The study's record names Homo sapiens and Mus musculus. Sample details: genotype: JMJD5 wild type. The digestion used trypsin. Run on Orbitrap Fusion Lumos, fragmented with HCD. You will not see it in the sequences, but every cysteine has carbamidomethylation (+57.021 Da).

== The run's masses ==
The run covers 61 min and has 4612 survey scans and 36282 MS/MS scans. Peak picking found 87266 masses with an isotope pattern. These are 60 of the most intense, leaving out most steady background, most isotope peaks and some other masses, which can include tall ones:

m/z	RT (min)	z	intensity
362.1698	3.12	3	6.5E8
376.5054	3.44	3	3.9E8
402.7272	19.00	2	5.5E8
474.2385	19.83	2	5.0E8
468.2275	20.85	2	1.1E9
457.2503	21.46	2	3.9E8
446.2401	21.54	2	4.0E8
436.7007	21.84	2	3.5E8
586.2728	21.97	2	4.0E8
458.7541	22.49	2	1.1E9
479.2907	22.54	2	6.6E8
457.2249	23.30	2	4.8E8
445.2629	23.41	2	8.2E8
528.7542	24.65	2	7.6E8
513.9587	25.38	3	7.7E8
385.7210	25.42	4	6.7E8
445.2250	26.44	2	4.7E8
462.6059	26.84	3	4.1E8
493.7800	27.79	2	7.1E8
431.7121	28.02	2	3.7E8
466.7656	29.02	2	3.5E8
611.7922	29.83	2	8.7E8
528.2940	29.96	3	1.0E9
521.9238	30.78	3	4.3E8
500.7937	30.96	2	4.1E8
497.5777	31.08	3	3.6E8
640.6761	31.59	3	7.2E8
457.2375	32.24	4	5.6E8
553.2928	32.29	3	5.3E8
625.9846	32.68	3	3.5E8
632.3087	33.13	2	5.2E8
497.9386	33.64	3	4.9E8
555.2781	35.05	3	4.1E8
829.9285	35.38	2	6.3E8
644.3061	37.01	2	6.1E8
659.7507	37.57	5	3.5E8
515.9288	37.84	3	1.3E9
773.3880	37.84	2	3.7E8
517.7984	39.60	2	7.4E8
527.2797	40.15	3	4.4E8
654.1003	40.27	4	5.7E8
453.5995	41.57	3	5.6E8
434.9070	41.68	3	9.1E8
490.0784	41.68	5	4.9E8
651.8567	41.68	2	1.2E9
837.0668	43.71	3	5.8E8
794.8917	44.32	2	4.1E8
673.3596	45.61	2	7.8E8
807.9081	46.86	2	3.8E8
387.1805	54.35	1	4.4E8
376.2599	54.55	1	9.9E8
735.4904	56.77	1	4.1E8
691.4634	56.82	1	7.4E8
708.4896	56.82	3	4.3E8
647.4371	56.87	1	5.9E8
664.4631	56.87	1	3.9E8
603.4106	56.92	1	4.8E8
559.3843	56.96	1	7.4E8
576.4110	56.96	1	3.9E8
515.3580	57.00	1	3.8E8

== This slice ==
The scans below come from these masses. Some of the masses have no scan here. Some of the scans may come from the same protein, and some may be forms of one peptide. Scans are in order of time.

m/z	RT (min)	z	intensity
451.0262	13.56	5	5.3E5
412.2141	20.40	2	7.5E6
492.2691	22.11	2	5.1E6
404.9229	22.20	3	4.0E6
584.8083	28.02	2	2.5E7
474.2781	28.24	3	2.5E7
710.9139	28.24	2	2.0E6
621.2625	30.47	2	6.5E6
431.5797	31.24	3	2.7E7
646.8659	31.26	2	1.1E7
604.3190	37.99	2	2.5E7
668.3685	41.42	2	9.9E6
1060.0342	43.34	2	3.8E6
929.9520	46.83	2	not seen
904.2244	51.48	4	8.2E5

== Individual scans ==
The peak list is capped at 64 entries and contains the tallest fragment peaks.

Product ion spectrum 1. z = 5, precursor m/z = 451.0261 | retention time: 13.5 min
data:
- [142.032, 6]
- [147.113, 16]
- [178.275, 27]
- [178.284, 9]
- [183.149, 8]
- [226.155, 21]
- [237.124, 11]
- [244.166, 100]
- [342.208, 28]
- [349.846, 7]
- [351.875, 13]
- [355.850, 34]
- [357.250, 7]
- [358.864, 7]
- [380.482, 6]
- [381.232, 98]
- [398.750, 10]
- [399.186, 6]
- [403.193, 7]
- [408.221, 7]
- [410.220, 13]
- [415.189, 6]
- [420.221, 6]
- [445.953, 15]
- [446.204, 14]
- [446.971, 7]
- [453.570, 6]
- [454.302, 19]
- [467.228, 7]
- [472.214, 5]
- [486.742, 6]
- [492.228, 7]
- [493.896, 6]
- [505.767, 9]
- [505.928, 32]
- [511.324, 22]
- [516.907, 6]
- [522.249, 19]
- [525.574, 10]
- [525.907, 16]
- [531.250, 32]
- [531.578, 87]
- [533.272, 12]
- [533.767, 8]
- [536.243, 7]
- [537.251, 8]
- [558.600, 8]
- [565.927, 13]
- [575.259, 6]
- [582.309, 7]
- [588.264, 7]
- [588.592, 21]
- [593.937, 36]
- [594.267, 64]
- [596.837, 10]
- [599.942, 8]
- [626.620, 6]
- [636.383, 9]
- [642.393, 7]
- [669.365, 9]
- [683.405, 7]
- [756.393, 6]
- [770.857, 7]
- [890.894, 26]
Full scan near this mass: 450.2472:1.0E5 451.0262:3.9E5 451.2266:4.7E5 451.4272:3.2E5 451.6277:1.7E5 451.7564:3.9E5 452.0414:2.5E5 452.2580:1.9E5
Annotated peaks:
- y1, 147.113
- y2-H2O, 226.155
- y2, 244.166
- y3, 357.250
- b7-NH3++, 415.189
- y4, 454.302
- b8-NH3++, 472.214
- y5, 511.324
- b10-NH3++, 536.243
- b14+++, 537.251
- y10++, 582.309
- b16+++, 599.942
- b16-NH3++, 890.894
Best candidate: QEGHRHTNAGHRNNMGPIPK [probable]

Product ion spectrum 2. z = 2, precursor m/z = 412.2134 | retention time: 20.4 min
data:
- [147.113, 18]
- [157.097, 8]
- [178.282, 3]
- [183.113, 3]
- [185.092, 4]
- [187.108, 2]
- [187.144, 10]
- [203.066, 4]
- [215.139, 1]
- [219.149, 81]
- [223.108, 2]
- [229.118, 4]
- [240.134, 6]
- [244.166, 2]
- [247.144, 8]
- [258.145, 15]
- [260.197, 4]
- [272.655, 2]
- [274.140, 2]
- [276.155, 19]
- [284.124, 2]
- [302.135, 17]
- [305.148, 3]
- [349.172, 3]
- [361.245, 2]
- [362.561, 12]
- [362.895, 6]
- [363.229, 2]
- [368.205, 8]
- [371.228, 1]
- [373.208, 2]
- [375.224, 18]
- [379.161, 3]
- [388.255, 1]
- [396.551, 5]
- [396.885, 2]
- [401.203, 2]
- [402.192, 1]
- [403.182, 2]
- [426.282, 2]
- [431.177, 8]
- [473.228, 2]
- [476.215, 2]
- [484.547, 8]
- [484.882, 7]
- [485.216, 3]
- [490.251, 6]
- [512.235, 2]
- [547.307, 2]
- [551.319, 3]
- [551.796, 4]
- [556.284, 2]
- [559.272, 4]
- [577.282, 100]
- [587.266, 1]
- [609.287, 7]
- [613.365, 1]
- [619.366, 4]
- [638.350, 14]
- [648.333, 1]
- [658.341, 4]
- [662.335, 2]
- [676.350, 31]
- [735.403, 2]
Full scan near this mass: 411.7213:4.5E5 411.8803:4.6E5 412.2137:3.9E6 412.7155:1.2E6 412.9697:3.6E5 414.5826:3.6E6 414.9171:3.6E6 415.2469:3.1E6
Annotated peaks:
- y1, 147.113
- internal-VS, 187.108
- internal-SD, 203.066
- a2, 219.149
- internal-VE, 229.118
- b2, 247.144
- y2-H2O, 258.145
- y2, 276.155
- internal-VSD-H2O, 284.124
- internal-VSD, 302.135
- y3, 375.224
- internal-VSDV, 401.203
- internal-SDVE, 431.177
- y4-NH3, 473.228
- y4, 490.251
- y5-H2O, 559.272
- y5, 577.282
- y6-H2O, 658.341
- y6, 676.350
Best candidate: FVSDVEK [confident]
Probably co-isolated: SPSYQIK (2+), giving b2 185.092, y2 260.197, y3 388.255, y4 551.319, y5 638.350, y6 735.403

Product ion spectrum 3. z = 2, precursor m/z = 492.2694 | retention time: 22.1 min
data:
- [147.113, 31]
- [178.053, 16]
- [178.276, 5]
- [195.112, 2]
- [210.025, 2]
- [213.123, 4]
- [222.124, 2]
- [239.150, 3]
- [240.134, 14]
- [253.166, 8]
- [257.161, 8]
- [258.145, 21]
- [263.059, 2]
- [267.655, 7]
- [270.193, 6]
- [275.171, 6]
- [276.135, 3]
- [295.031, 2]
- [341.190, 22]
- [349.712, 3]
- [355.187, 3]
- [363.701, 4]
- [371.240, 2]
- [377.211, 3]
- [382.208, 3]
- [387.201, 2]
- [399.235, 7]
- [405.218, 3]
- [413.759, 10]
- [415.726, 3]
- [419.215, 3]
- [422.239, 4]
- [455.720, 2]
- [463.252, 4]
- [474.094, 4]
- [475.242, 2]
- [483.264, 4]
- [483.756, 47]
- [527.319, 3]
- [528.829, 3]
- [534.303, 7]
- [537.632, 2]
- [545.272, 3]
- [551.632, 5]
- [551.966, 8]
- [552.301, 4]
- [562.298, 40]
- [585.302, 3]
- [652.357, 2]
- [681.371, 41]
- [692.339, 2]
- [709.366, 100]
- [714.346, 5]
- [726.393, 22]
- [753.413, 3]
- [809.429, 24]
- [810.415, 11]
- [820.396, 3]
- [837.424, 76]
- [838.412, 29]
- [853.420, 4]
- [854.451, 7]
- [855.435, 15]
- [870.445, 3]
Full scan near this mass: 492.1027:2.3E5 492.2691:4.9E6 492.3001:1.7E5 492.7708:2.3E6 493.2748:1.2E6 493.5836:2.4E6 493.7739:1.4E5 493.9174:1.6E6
Annotated peaks:
- y1, 147.113
- b2-NH3, 253.166
- y2-H2O, 257.161
- y2-NH3, 258.145
- b2, 270.193
- y2, 275.171
- internal-FQ, 276.135
- b5++, 355.187
- a3, 371.240
- b3-NH3, 382.208
- b3, 399.235
- b6++, 419.215
- y3, 422.239
- precursor-H2O++, 483.264
- precursor-NH3++, 483.756
- a4, 534.303
- b4-NH3, 545.272
- b4, 562.298
- y4, 585.302
- a5, 681.371
- b5-NH3, 692.339
- b5, 709.366
- y5, 714.346
- a6, 809.429
- b6-NH3, 820.396
- b6, 837.424
- y6-NH3, 853.420
- y6, 870.445
Best candidate: IREYFQK [confident]

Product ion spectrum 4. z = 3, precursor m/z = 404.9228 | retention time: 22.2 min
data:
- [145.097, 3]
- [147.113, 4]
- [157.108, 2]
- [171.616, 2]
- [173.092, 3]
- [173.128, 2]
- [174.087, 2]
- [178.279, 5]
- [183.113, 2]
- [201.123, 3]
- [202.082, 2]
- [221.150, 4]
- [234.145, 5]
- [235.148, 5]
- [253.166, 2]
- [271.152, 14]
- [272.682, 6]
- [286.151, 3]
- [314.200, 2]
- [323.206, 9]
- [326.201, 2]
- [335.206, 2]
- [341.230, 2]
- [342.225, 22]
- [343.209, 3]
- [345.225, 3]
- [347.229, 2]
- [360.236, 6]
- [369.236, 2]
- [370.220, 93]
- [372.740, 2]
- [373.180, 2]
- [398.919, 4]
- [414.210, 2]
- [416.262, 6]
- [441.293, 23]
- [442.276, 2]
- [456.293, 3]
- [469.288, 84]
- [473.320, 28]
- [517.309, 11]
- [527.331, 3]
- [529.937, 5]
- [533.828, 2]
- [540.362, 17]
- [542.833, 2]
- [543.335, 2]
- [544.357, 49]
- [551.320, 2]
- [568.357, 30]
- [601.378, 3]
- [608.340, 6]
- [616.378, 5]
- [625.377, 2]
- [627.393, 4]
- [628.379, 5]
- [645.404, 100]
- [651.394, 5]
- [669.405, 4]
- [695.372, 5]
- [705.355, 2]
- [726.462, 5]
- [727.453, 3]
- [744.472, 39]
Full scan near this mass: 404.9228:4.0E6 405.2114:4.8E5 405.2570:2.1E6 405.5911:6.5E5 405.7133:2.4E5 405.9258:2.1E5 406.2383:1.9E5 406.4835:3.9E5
Annotated peaks:
- internal-TA-CO, 145.097
- y1, 147.113
- internal-TA, 173.092
- internal-VT-CO, 173.128
- internal-VT-H2O, 183.113
- internal-VT, 201.123
- b4++, 235.148
- b2, 271.152
- y5++, 272.682
- y6-H2O++, 314.200
- y6++, 323.206
- b6-H2O++, 326.201
- b6++, 335.206
- internal-AIR, 341.230
- a3, 342.225
- y3-NH3, 343.209
- y3, 360.236
- b3, 370.220
- y7++, 372.740
- precursor-H2O+++, 398.919
- a4, 441.293
- internal-TAIR, 442.276
- y4-NH3, 456.293
- b4, 469.288
- y4, 473.320
- y5-NH3, 527.331
- b10++, 533.828
- a5, 540.362
- y5, 544.357
- b5, 568.357
- y6-H2O, 627.393
- y6-NH3, 628.379
- y6, 645.404
- b6-H2O, 651.394
- b6, 669.405
- y7-H2O, 726.462
- y7-NH3, 727.453
- y7, 744.472
Best candidate: RNVVVTAIRGK [confident]

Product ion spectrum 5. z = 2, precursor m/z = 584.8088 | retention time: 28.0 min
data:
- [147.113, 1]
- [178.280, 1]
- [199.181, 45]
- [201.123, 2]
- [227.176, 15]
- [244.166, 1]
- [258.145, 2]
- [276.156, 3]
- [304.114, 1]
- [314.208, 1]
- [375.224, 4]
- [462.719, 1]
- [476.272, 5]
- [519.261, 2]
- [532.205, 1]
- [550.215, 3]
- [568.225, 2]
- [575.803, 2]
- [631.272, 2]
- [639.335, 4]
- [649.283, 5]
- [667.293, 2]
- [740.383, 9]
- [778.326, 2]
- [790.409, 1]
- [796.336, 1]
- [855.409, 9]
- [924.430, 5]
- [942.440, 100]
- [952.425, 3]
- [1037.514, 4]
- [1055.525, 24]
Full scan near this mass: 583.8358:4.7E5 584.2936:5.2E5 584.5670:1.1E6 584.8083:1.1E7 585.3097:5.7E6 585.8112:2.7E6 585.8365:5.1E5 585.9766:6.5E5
Annotated peaks:
- y1, 147.113
- a2, 199.181
- internal-LS, 201.123
- b2, 227.176
- y2-H2O, 258.145
- y2, 276.156
- internal-SDT, 304.114
- b3, 314.208
- y3, 375.224
- y8-H2O++, 462.719
- y4, 476.272
- y9-H2O++, 519.261
- precursor-H2O++, 575.803
- y5, 639.335
- y6, 740.383
- y7, 855.409
- y8-H2O, 924.430
- y8, 942.440
- y9-H2O, 1037.514
- y9, 1055.525
Best candidate: ILSDTYTVEK [confident]

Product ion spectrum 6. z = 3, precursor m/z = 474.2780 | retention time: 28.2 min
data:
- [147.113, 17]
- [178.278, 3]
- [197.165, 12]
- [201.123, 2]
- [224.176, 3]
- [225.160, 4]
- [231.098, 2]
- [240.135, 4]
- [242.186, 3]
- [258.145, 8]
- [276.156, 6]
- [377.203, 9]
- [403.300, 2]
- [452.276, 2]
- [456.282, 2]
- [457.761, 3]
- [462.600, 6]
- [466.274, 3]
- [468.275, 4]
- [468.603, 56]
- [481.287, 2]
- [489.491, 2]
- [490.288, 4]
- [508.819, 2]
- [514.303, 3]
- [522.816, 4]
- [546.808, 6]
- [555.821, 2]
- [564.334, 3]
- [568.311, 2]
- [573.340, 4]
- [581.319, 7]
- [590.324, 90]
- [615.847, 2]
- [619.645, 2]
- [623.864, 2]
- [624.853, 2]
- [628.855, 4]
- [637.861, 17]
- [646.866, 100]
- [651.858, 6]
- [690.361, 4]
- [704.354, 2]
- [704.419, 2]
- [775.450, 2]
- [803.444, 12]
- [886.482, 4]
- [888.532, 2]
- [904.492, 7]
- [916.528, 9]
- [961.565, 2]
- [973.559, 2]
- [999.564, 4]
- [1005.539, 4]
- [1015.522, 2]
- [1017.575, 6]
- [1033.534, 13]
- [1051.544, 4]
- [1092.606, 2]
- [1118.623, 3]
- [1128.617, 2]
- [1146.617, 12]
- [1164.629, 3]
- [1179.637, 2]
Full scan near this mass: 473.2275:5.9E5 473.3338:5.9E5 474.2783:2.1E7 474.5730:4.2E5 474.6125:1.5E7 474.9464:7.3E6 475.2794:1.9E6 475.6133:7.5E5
Annotated peaks:
- y1, 147.113
- internal-LS, 201.123
- b2-H2O, 224.176
- b2-NH3, 225.160
- internal-TE, 231.098
- b2, 242.186
- y2-H2O, 258.145
- y2, 276.156
- y3, 377.203
- b8-NH3++, 457.761
- b8++, 466.274
- precursor-H2O+++, 468.275
- precursor-NH3+++, 468.603
- y8++, 481.287
- y4, 490.288
- b9-NH3++, 514.303
- b9++, 522.816
- y9++, 546.808
- b10-H2O++, 564.334
- b10++, 573.340
- y10-H2O++, 581.319
- y10++, 590.324
- b11-H2O++, 628.855
- b11++, 637.861
- y11++, 646.866
- y6, 704.419
- y8, 961.565
- y9, 1092.606
- y10, 1179.637
Best candidate: KLSMTRTLLTEK [confident]

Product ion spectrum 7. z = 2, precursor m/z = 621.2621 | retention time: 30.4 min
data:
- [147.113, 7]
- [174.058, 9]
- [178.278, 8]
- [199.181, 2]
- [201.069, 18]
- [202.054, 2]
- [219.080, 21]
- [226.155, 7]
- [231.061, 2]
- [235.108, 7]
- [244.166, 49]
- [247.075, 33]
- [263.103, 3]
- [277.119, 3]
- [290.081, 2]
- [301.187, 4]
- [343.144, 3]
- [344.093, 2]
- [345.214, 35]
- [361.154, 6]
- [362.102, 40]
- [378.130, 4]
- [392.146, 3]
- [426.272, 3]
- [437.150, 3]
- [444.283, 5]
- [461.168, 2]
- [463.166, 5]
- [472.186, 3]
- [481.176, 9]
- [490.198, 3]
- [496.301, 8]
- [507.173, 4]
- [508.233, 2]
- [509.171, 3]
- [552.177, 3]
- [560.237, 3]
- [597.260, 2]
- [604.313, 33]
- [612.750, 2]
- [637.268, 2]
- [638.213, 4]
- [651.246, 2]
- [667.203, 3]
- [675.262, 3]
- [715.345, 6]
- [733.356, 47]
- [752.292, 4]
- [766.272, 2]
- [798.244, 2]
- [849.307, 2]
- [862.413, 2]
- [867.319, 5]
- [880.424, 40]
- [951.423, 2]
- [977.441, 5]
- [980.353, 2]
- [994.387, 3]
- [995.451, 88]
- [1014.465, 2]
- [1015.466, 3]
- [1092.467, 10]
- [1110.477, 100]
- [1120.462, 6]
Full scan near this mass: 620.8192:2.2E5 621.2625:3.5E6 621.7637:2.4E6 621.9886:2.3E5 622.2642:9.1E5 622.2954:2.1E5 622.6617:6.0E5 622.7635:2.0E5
Annotated peaks:
- y1, 147.113
- a2, 219.080
- y2-H2O, 226.155
- internal-DD, 231.061
- internal-DF-CO, 235.108
- y2, 244.166
- b2, 247.075
- internal-DF, 263.103
- internal-FE, 277.119
- internal-EC, 290.081
- internal-CVT-H2O, 343.144
- b3-H2O, 344.093
- y3, 345.214
- internal-CVT, 361.154
- b3, 362.102
- internal-DDF, 378.130
- internal-DFE, 392.146
- y4-H2O, 426.272
- internal-FEC, 437.150
- y4, 444.283
- a4, 481.176
- internal-ECVT, 490.198
- internal-DDFE, 507.173
- b4, 509.171
- internal-DFEC, 552.177
- y5, 604.313
- precursor-NH3++, 612.750
- b5, 638.213
- y6-H2O, 715.345
- y6, 733.356
- b6, 798.244
- y7-H2O, 862.413
- y7, 880.424
- y8-H2O, 977.441
- b8-H2O, 980.353
- y8, 995.451
- y9-H2O, 1092.467
- y9, 1110.477
Best candidate: MDDFECVTPK [confident]

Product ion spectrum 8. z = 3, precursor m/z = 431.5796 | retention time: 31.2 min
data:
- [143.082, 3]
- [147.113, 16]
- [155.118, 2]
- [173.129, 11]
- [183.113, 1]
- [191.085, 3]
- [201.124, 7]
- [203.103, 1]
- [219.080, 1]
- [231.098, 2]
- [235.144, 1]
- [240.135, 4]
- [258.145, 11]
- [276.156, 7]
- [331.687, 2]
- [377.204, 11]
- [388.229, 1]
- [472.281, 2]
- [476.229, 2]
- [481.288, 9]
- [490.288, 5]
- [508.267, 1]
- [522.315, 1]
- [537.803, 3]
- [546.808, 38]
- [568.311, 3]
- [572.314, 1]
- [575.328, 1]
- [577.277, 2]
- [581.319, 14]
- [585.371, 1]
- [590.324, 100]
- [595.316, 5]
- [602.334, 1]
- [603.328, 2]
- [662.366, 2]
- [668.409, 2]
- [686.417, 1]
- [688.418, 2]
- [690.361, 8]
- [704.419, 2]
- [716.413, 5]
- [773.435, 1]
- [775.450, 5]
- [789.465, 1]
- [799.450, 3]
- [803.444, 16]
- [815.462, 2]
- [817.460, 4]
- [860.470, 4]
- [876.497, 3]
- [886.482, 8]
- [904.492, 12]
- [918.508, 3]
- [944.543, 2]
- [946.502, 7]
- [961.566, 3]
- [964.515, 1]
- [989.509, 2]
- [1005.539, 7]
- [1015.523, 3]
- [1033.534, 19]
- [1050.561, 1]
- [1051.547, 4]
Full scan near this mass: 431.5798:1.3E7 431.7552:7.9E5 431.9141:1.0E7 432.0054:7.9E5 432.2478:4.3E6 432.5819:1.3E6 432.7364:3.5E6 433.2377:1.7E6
Against scan 6, the neutral mass is about 128.10 Da lighter. The peaks in common include that scan's y2, y3, y4, y6, y8, y8++, y9++ and y10++.
Annotated peaks:
- y1, 147.113
- a2, 173.129
- b2-H2O, 183.113
- internal-SM-CO, 191.085
- b2, 201.124
- internal-TE-CO, 203.103
- internal-SM, 219.080
- internal-TE, 231.098
- y2-H2O, 258.145
- y2, 276.156
- y3, 377.204
- y4-H2O, 472.281
- internal-SMTR, 476.229
- y8++, 481.288
- y4, 490.288
- y9-H2O++, 537.803
- y9++, 546.808
- y10-H2O++, 581.319
- y10++, 590.324
- a6, 662.366
- b6, 690.361
- y6, 704.419
- a7, 775.450
- b7, 803.444
- y8-NH3, 944.543
- y8, 961.566
Best candidate: LSMTRTLLTEK [confident]

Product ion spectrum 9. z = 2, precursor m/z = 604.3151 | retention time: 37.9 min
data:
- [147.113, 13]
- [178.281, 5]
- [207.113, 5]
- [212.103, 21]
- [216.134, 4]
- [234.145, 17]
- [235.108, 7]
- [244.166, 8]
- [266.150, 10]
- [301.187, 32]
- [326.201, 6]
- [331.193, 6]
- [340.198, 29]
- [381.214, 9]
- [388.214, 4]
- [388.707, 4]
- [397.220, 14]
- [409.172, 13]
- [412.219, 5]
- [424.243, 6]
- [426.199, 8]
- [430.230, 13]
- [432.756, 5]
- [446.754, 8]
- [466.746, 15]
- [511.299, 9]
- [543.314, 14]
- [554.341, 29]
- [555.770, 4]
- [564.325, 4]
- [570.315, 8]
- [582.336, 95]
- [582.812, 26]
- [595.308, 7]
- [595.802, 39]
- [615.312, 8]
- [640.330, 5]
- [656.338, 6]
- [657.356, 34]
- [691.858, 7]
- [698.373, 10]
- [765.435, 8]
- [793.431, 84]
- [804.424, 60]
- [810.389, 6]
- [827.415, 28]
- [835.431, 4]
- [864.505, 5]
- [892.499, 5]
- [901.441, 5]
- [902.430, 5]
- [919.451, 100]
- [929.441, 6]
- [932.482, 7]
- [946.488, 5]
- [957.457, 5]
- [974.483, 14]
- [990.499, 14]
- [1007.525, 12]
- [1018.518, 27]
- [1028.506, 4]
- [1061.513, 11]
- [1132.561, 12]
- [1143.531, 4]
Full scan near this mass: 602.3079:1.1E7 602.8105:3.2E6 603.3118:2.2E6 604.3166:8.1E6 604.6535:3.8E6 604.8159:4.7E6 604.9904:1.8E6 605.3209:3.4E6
Annotated peaks:
- y1, 147.113
- y2-H2O, 216.134
- y2, 234.145
- y3, 381.214
- b4, 570.315
- precursor-H2O++, 595.308
- precursor-NH3++, 595.802
- b5, 698.373
- y7-H2O, 804.424
- b6-NH3, 810.389
- b6, 827.415
- a7, 946.488
- b7-NH3, 957.457
- b7, 974.483
- y8-H2O, 990.499
- b8, 1061.513
Best candidate: (+43.01)-RWALQEFSK [possible]

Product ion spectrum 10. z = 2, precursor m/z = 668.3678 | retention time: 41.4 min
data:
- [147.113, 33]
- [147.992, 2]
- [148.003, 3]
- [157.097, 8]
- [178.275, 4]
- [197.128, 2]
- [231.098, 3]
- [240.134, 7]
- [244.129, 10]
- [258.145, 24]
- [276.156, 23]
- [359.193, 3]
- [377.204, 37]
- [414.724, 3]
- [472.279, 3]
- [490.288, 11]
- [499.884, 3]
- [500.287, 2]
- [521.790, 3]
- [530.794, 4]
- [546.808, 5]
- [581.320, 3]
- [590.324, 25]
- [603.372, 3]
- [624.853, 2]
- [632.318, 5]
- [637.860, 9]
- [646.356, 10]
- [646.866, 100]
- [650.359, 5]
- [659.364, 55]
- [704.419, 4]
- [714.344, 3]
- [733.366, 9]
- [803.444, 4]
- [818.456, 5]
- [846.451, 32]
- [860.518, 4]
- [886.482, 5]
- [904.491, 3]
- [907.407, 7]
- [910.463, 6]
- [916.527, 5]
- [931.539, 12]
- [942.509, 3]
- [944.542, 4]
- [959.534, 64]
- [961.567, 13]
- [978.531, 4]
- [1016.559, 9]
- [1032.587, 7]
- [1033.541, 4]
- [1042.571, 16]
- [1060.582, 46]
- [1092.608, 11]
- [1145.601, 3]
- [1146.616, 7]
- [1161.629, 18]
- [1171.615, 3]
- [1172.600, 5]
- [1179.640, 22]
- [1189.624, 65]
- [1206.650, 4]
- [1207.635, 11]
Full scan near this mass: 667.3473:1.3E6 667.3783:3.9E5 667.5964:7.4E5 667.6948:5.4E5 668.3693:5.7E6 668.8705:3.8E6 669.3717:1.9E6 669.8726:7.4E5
Against scan 8, the neutral mass is about 43.00 Da heavier. Recurring here: scan 8's y1, y2, y3, y4, y6, y8, y9++ and y10++. Moved by the same mass: that scan's b2 to 244.129, b6 to 733.366, b7 to 846.451.
Annotated peaks:
- y1, 147.113
- b1, 157.097
- internal-TE, 231.098
- b2, 244.129
- y2-H2O, 258.145
- y2, 276.156
- y3-H2O, 359.193
- y3, 377.204
- b7-H2O++, 414.724
- y4-H2O, 472.279
- y4, 490.288
- b9-H2O++, 521.790
- b9++, 530.794
- y9++, 546.808
- y10-H2O++, 581.320
- y10++, 590.324
- y5, 603.372
- b5, 632.318
- precursor-H2O++, 659.364
- y6, 704.419
- b6, 733.366
- a7, 818.456
- b7, 846.451
- y7, 860.518
- a8, 931.539
- b8-NH3, 942.509
- y8-NH3, 944.542
- b8, 959.534
- y8, 961.567
- a9, 1032.587
- b9-H2O, 1042.571
- b9, 1060.582
- y9, 1092.608
- y10-H2O, 1161.629
- b10-H2O, 1171.615
- b10-NH3, 1172.600
- y10, 1179.640
- b10, 1189.624
Best candidate: (+43.01)-LSMTRTLLTEK [probable]

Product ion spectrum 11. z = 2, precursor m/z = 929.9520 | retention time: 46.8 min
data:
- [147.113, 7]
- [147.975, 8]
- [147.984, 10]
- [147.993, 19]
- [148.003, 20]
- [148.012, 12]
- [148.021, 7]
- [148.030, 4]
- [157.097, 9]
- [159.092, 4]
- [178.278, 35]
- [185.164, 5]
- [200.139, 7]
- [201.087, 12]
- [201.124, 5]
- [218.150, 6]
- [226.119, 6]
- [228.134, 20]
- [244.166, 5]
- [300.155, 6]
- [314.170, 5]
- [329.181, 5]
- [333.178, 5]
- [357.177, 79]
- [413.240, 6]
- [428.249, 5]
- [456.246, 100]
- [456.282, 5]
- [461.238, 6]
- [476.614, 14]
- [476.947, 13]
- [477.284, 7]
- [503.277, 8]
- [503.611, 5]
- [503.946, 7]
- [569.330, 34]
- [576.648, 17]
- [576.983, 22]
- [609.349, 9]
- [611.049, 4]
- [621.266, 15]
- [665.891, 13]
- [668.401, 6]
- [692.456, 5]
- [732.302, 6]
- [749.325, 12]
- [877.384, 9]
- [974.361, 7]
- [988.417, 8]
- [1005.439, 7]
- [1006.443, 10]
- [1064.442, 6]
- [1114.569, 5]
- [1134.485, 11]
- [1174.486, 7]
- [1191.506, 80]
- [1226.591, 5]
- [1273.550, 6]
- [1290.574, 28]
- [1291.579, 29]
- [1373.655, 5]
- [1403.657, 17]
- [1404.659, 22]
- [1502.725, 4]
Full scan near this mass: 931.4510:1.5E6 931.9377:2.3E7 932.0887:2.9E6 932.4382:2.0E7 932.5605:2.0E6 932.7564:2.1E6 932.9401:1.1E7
Annotated peaks:
- y1, 147.113
- b1, 157.097
- a2, 200.139
- internal-AE, 201.087
- y2-NH3, 201.124
- y2, 218.150
- b2, 228.134
- internal-AEV, 300.155
- a3, 329.181
- y3, 333.178
- b3, 357.177
- internal-AEVL, 413.240
- a4, 428.249
- b4, 456.246
- y4, 461.238
- b5, 569.330
- y5, 621.266
- b6, 668.401
- y6-NH3, 732.302
- y6, 749.325
- y7, 877.384
- y8-NH3, 988.417
- y8, 1005.439
- y9, 1134.485
- y10-NH3, 1174.486
- y10, 1191.506
- y11-NH3, 1273.550
- y11, 1290.574
- y11 iso1, 1291.579
- y12, 1403.657
- y12 iso1, 1404.659
- y13, 1502.725
Best candidate: (+43.01)-LAEVLVGEQQQCQDAK [probable]

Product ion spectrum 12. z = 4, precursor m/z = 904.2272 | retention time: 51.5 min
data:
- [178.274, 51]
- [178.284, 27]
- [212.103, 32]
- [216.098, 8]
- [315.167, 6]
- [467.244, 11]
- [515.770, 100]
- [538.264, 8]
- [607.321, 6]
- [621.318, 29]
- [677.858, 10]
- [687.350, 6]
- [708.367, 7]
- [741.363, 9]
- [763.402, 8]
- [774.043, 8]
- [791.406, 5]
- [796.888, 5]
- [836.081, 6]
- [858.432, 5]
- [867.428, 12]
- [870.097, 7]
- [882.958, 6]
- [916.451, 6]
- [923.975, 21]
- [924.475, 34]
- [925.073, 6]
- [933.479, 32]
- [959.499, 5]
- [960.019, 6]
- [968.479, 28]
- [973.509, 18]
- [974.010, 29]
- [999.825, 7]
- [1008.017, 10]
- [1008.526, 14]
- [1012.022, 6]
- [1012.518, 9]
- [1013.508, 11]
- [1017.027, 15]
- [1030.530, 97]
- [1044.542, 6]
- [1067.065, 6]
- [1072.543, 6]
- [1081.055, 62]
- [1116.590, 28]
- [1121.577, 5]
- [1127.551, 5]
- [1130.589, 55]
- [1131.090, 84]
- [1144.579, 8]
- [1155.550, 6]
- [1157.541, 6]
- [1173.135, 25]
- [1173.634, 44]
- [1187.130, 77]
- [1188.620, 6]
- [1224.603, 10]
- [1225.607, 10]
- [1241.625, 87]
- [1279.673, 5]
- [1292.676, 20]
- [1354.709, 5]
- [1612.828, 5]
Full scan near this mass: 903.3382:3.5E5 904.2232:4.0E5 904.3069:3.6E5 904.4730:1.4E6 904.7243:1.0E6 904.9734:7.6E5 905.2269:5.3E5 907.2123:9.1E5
Annotated peaks:
- internal-PN, 212.103
- internal-SQ, 216.098
- internal-VSQ, 315.167
- y8++, 467.244
- y9++, 515.770
- y4, 538.264
- internal-PPQAVN, 607.321
- y11++, 621.318
- y12++, 677.858
- y6, 708.367
- b15-H2O++, 858.432
- b15++, 867.428
- y8-NH3, 916.451
- b16++, 923.975
- b16++ iso1, 924.475
- y8, 933.479
- b9, 968.479
- b17++, 973.509
- b17++ iso1, 974.010
- b18-H2O++, 1008.017
- b18-H2O++ iso1, 1008.526
- y9-NH3, 1013.508
- b18++, 1017.027
- y9, 1030.530
- b19-NH3++, 1072.543
- b19++, 1081.055
- b20-H2O++, 1121.577
- y10-NH3, 1127.551
- b20++, 1130.589
- b20++ iso1, 1131.090
- y10, 1144.579
- b11-NH3, 1155.550
- b21++, 1187.130
- y11-NH3, 1224.603
- y11-NH3 iso1, 1225.607
- y11, 1241.625
- b23++, 1292.676
- y12, 1354.709
Best candidate: SPRSPQLSDFGLERYIVSQVLPNPPQAVNNYK [probable]

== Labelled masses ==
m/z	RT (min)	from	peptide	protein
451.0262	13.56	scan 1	QEGHRHTNAGHRNNMGPIPK	NFX1
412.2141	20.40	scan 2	FVSDVEK	NFX1
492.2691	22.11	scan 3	IREYFQK	SKA3
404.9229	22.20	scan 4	RNVVVTAIRGK	NFX1
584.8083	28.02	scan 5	ILSDTYTVEK	HAUS4
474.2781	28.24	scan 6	KLSMTRTLLTEK	GTF3C6
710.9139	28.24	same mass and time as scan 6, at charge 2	KLSMTRTLLTEK	GTF3C6
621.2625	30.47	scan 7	MDDFECVTPK	SKA3
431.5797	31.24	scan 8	LSMTRTLLTEK	GTF3C6
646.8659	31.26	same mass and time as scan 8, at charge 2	LSMTRTLLTEK	GTF3C6
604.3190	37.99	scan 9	(+43.01)-RWALQEFSK (uncertain)	HAUS4, if the peptide is right
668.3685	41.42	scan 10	(+43.01)-LSMTRTLLTEK	GTF3C6
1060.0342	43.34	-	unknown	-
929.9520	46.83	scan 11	(+43.01)-LAEVLVGEQQQCQDAK	HAUS4
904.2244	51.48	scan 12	SPRSPQLSDFGLERYIVSQVLPNPPQAVNNYK	SKA3

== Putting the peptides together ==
- Scans 1, 2 and 4: 3 peptides of Transcriptional repressor NF-X1 (NFX1, Q12986). These scans cover residues 264-283, 996-1002 and 1054-1064 of its 1120 residues.
- Scans 3, 7 and 12: 3 peptides of Spindle and kinetochore-associated protein 3 (SKA3, Q8IX90). These scans cover residues 93-99, 152-183 and 210-219 of its 412 residues.
- Scans 5 and 11: 2 peptides of HAUS augmin-like complex subunit 4 (HAUS4, Q9H6D7). These scans cover residues 202-217 and 286-295 of its 363 residues. Scan 9 may belong here too.
- Scans 6, 8 and 10: 2 peptides of General transcription factor 3C polypeptide 6 (GTF3C6, Q969F1). These scans cover residues 102-113 of its 213 residues.